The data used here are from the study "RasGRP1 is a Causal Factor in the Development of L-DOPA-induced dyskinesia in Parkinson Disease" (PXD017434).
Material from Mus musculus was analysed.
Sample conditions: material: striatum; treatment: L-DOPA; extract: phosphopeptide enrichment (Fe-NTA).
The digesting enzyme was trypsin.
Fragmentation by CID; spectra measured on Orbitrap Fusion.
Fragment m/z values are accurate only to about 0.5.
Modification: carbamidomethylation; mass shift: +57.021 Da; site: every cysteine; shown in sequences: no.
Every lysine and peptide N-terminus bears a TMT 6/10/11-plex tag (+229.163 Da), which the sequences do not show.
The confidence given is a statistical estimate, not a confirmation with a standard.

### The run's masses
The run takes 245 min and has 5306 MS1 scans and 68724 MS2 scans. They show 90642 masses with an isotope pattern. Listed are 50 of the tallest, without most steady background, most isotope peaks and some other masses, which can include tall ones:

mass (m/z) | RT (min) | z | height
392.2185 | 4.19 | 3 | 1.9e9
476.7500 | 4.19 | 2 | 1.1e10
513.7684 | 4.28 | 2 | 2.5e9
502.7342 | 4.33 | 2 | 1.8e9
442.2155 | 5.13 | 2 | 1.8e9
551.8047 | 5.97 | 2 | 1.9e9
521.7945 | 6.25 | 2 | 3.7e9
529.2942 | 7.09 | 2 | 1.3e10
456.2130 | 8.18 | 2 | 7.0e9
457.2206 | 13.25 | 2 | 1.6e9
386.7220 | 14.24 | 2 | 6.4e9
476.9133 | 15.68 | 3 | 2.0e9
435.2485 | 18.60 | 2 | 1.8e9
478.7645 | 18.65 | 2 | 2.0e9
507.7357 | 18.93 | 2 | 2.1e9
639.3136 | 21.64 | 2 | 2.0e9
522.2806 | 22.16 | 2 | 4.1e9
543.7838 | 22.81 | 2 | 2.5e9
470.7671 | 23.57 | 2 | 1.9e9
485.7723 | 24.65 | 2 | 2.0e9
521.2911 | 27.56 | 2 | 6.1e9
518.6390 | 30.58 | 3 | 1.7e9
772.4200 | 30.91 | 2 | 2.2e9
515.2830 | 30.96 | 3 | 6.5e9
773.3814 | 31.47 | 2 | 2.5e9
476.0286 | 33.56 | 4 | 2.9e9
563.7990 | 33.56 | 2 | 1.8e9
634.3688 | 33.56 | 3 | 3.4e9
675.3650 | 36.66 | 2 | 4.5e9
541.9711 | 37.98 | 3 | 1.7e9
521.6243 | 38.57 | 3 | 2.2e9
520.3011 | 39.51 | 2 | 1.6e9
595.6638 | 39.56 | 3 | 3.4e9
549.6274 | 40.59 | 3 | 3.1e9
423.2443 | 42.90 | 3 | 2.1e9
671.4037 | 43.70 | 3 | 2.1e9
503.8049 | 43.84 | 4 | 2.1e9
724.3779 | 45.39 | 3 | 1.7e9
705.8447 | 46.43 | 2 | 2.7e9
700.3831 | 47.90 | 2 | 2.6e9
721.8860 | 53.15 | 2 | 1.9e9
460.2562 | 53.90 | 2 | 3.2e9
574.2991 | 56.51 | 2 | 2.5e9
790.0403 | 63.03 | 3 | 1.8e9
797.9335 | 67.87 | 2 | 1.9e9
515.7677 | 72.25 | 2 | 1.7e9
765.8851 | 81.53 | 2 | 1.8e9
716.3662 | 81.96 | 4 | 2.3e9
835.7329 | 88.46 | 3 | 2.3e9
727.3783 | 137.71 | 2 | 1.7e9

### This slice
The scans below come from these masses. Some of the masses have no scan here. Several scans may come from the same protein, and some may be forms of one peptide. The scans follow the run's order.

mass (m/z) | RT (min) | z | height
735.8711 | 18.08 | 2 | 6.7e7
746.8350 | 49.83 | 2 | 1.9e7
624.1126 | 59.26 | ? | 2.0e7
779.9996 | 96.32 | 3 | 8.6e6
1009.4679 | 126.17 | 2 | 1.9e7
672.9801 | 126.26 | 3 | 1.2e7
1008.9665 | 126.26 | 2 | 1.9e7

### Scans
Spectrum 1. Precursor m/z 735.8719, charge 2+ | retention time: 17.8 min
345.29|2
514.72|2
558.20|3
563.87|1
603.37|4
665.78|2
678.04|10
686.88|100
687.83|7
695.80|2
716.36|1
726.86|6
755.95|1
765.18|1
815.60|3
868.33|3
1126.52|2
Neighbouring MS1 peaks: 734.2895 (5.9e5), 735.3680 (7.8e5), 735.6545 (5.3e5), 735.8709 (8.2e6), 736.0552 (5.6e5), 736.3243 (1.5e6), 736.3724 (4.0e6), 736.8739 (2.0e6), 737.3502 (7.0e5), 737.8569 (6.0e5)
Likeliest peptide: DSGS[Phospho]PDKAR
Assignment confidence: 70%
Runners-up: DS[Phospho]GSPDKAR [20%]
Protein: Serine/threonine-protein kinase WNK2 (Wnk2, Q3UH66)
What each peak is (best match): 345.29 b1+, 514.72 y8-H3PO4++, 558.20 b4-H3PO4+, 603.37 y3+, 686.88 prec-H3PO4++, 726.86 prec-H2O++, 815.60 y5+, 868.33 b6+

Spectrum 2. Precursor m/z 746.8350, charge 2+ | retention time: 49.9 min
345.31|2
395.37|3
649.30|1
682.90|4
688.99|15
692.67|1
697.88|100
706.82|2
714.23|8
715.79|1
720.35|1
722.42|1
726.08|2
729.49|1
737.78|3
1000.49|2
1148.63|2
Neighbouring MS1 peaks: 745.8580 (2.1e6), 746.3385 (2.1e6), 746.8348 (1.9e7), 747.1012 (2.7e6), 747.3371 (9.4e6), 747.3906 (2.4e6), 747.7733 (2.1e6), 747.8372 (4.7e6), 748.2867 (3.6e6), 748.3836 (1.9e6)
Likeliest peptide: DGSLNQS[Phospho]SGYR
Assignment confidence: 40%
Runners-up: DGSLNQSS[Phospho]GYR [40%]; DGS[Phospho]LNQSSGYR [10%]
Protein: Tyrosine-protein kinase Fyn (Fyn, P39688)
What each peak is (best match): 345.31 b1+, 395.37 y3+, 697.88 prec-H3PO4++, 737.78 prec-H2O++, 1000.49 b8-H3PO4+

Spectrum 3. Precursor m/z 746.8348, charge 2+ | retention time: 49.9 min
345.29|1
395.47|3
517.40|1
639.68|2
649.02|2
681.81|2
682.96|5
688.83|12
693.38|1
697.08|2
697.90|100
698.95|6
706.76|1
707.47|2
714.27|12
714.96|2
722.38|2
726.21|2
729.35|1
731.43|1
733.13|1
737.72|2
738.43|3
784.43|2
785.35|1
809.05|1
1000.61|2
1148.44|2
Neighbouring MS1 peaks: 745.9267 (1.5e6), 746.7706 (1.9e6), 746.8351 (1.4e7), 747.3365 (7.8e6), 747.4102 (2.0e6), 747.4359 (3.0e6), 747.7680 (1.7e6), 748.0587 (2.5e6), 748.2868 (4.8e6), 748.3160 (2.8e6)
Likeliest peptide: DGS[Phospho]LNQSSGYR
Assignment confidence: 45%
Runners-up: DGSLNQS[Phospho]SGYR [20%]; DGSLNQSS[Phospho]GYR [20%]
Protein: Tyrosine-protein kinase Fyn (Fyn, P39688)
What each peak is (best match): 395.47 y3+, 697.90 prec-H3PO4++, 737.72 prec-H2O++, 1000.61 b8-H3PO4+

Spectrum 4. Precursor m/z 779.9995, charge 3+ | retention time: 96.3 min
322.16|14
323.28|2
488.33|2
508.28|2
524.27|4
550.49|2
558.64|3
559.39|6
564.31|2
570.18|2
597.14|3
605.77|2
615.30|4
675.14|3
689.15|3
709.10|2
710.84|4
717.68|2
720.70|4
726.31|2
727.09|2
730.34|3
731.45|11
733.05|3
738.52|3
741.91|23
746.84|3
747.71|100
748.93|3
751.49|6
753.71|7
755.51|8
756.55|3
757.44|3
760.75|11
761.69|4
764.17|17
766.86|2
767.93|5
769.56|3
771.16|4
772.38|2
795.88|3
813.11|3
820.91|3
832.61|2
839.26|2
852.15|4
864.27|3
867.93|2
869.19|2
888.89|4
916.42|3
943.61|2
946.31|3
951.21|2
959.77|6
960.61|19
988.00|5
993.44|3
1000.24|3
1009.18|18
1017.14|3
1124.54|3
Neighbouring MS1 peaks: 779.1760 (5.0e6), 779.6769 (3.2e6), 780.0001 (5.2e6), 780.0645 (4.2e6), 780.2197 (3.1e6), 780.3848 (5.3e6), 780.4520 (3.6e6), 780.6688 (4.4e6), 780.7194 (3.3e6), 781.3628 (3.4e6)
Likeliest peptide: DGAESSRDS[Phospho]MEINEADFR
Assignment confidence: 45%
Runners-up: DGAESS[Phospho]RDSMEINEADFR [30%]; DGAES[Phospho]SRDSMEINEADFR [20%]
Protein: Brefeldin A-inhibited guanine nucleotide-exchange protein 3 (Arfgef3, Q3UGY8)
What each peak is (best match): 322.16 y2+, 508.28 y4+, 747.71 prec-H3PO4+++, 864.27 y7+, 993.44 y8+, 1009.18 b16++, 1124.54 y9+

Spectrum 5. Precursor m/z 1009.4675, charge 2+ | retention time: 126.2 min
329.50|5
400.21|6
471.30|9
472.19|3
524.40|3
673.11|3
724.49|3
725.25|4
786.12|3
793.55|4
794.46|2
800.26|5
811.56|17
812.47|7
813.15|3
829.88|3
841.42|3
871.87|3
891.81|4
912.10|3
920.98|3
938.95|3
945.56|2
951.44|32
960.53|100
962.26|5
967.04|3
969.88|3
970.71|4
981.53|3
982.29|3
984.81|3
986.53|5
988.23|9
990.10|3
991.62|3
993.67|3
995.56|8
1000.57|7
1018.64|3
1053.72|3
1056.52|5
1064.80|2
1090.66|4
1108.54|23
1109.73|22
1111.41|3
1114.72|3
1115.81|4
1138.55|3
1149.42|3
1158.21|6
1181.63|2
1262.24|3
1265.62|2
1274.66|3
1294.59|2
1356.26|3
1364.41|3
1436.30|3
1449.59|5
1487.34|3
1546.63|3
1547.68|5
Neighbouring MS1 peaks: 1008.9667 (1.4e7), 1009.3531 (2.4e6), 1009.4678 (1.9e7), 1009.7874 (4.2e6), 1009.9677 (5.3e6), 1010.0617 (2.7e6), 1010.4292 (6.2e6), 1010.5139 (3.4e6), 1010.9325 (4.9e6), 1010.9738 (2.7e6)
Likeliest peptide: VAAPSSS[Phospho]PSAEAEYWR with an M+1 precursor
Assignment confidence: 50%
Runners-up: VAAPSSSPS[Phospho]AEAEYWR with an M+1 precursor [25%]; VAAPS[Phospho]SSPSAEAEYWR with an M+1 precursor [10%]; VAAPSS[Phospho]SPSAEAEYWR with an M+1 precursor [5%]
Protein: Brefeldin A-inhibited guanine nucleotide-exchange protein 3 (Arfgef3, Q3UGY8)
What each peak is (best match): 400.21 b2+, 471.30 b3+, 472.19 b3+ 13C, 524.40 y3+, 811.56 b7-H3PO4+, 812.47 b7-H3PO4+ 13C, 995.56 b9-H3PO4+, 1108.54 y9+, 1265.62 a11+, 1449.59 y12+, 1546.63 y13+

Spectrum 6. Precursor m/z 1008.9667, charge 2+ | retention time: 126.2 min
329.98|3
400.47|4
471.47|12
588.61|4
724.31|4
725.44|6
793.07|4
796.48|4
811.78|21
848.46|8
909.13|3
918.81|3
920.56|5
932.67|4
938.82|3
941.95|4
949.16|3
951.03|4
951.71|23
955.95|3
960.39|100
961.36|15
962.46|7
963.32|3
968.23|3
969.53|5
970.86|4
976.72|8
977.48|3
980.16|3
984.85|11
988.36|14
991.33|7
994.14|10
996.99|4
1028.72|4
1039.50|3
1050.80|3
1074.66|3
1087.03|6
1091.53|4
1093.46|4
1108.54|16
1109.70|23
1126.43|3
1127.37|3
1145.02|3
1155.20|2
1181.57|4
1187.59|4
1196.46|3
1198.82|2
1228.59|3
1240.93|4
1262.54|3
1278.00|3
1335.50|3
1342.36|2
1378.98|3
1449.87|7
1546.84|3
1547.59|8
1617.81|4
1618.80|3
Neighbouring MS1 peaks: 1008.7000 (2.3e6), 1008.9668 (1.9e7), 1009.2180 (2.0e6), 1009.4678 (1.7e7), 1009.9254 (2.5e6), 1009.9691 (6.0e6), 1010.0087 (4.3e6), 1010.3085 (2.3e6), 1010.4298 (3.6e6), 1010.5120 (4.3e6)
Likeliest peptide: VAAPSSS[Phospho]PSAEAEYWR
Assignment confidence: 60%
Runners-up: VAAPS[Phospho]SSPSAEAEYWR [15%]; VAAPSS[Phospho]SPSAEAEYWR [15%]
Protein: Brefeldin A-inhibited guanine nucleotide-exchange protein 3 (Arfgef3, Q3UGY8)
What each peak is (best match): 400.47 b2+, 471.47 b3+, 811.78 b7-H3PO4+, 960.39 prec-H3PO4++, 988.36 b8-H2O+, 1091.53 y9-NH3+, 1093.46 b9+, 1108.54 y9+, 1449.87 y12+, 1546.84 y13+, 1617.81 y14+, 1618.80 y14+ 13C

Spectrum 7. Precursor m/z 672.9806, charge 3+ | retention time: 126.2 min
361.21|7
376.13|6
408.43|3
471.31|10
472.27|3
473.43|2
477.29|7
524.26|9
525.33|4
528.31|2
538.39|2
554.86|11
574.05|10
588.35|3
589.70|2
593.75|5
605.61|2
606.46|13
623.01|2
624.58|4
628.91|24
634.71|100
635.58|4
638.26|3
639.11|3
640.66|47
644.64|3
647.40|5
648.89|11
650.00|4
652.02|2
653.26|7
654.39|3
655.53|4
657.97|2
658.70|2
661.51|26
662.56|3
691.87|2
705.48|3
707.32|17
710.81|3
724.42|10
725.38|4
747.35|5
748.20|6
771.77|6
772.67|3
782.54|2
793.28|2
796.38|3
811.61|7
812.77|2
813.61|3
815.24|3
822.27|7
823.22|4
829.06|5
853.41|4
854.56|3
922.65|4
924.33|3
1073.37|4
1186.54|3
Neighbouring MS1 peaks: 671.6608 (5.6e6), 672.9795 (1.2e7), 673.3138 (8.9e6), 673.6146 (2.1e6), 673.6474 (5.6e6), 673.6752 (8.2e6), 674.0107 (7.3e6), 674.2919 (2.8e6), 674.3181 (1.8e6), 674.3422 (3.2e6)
Likeliest peptide: VAAPSSS[Phospho]PSAEAEYWR
Assignment confidence: 75%
Runners-up: VAAPSS[Phospho]SPSAEAEYWR [15%]; VAAPSSSPS[Phospho]AEAEYWR [10%]
Protein: Brefeldin A-inhibited guanine nucleotide-exchange protein 3 (Arfgef3, Q3UGY8)
What each peak is (best match): 361.21 y2+, 471.31 b3+, 472.27 b3+ 13C, 524.26 y3+, 525.33 y3+ 13C, 554.86 y9++, 574.05 b10-H2O++, 640.66 prec-H3PO4+++, 653.26 y4+, 654.39 y4+ 13C, 655.53 b5+, 707.32 y5-NH3+, 724.42 y5+ or b6-H2O+, 747.35 b13++, 853.41 y6+, 854.56 y6+ 13C, 924.33 y7+

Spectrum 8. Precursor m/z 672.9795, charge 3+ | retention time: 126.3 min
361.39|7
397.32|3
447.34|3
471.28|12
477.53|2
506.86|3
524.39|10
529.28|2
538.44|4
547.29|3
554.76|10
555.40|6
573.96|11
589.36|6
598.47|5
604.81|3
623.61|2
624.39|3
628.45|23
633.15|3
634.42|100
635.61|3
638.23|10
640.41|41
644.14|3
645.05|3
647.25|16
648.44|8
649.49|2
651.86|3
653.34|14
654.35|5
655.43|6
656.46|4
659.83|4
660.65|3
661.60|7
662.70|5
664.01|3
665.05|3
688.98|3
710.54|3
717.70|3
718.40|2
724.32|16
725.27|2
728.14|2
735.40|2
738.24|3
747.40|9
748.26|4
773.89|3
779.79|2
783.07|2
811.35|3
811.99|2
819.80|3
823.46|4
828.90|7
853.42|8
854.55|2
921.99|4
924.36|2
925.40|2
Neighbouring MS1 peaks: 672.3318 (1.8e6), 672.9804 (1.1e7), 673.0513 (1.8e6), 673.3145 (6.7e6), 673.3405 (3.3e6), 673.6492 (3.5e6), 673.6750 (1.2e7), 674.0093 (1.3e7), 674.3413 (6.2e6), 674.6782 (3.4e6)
Likeliest peptide: VAAPSSS[Phospho]PSAEAEYWR
Assignment confidence: 90%
Protein: Brefeldin A-inhibited guanine nucleotide-exchange protein 3 (Arfgef3, Q3UGY8)
What each peak is: 471.28 b3+, 524.39 y3+, 554.76 y9++, 573.96 b10-H2O++, 638.23 y10++ or b11-H2O++, 640.41 prec-H3PO4+++, 647.25 b11++, 653.34 y4+, 654.35 y4+ 13C, 655.43 b5+, 724.32 y5+, 747.40 b13++, 773.89 y13++, 853.42 y6+, 854.55 y6+ 13C, 924.36 y7+

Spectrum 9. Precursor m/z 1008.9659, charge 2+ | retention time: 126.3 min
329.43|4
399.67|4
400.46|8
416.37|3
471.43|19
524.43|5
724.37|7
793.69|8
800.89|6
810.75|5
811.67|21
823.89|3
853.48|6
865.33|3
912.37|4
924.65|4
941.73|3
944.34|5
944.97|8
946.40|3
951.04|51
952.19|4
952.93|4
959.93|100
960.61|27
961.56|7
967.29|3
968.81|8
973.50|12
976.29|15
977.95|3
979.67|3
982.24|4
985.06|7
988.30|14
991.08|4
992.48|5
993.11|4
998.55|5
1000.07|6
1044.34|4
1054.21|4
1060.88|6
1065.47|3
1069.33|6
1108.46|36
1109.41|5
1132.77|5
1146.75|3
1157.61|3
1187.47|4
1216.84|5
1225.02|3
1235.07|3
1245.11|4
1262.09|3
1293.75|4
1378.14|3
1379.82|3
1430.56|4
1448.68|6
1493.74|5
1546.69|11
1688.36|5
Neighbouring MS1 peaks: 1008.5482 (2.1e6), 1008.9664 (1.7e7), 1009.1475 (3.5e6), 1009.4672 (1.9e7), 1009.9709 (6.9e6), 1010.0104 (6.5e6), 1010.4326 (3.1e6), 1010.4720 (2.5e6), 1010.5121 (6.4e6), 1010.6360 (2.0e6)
The same neutral mass as scan 8, at another charge and at about the same time. Shared peaks include that scan's b3+, y3+, y5+ and y6+.
Likeliest peptide: VAAPSSS[Phospho]PSAEAEYWR
Assignment confidence: 65%
Runners-up: VAAPS[Phospho]SSPSAEAEYWR [20%]; VAAPSS[Phospho]SPSAEAEYWR [15%]
Protein: Brefeldin A-inhibited guanine nucleotide-exchange protein 3 (Arfgef3, Q3UGY8)
What each peak is (best match): 329.43 b1+, 400.46 b2+, 471.43 b3+, 524.43 y3+, 724.37 y5+, 811.67 b7-H3PO4+, 853.48 y6+, 959.93 prec-H3PO4++, 1000.07 prec-H2O++, 1108.46 y9+, 1109.41 y9+ 13C, 1146.75 b10-H2O+, 1293.75 b11+, 1448.68 y13-H3PO4+, 1493.74 b13+, 1546.69 y13+

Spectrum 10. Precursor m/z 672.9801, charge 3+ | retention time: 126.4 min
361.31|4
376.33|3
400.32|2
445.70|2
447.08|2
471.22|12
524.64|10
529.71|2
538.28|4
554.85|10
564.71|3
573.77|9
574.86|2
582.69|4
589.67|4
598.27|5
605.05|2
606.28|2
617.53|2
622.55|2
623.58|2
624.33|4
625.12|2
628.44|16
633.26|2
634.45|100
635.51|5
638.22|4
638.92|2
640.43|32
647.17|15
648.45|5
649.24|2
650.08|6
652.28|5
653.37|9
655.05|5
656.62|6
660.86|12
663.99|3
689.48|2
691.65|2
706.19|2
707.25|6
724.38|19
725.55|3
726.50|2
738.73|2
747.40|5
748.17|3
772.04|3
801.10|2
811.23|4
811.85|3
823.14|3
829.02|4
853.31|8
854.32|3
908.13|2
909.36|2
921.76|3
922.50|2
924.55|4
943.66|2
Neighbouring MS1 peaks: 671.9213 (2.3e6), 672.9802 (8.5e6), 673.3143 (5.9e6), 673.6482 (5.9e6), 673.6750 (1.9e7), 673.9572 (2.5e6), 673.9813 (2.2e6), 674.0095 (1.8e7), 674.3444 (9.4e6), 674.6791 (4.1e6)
The same precursor as scan 8 and at about the same time. Recurring here: that scan's b3+, b11++, y4+, y5+, y6+, y7+ and y9++.
Likeliest peptide: VAAPSSS[Phospho]PSAEAEYWR
Assignment confidence: 85%
Runners-up: VAAPSS[Phospho]SPSAEAEYWR [5%]
Protein: Brefeldin A-inhibited guanine nucleotide-exchange protein 3 (Arfgef3, Q3UGY8)
What each peak is (best match): 361.31 y2+, 471.22 b3+, 554.85 y9++, 573.77 b10-H2O++, 640.43 prec-H3PO4+++, 647.17 b11++, 653.37 y4+, 724.38 y5+, 853.31 y6+, 854.32 y6+ 13C, 909.36 b7+, 924.55 y7+

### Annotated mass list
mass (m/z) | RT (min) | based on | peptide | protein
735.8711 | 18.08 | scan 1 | DSGS[Phospho]PDKAR (site uncertain) | Wnk2
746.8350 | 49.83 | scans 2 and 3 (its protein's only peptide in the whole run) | DGS[Phospho]LNQSSGYR (site uncertain) | Fyn (rests on one peptide)
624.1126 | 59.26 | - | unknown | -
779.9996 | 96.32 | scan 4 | DGAESSRDS[Phospho]MEINEADFR (site uncertain) | Arfgef3
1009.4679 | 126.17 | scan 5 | VAAPSSS[Phospho]PSAEAEYWR with an M+1 precursor (site uncertain) | Arfgef3
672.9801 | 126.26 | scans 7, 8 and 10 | VAAPSSS[Phospho]PSAEAEYWR | Arfgef3
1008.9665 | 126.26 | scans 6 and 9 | VAAPSSS[Phospho]PSAEAEYWR (site uncertain) | Arfgef3

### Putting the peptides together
- Scans 4, 5, 6, 7, 8, 9 and 10: 2 peptides of Brefeldin A-inhibited guanine nucleotide-exchange protein 3 (Arfgef3, Q3UGY8). These scans cover residues 463-480 and 1640-1655 of its 2170 residues.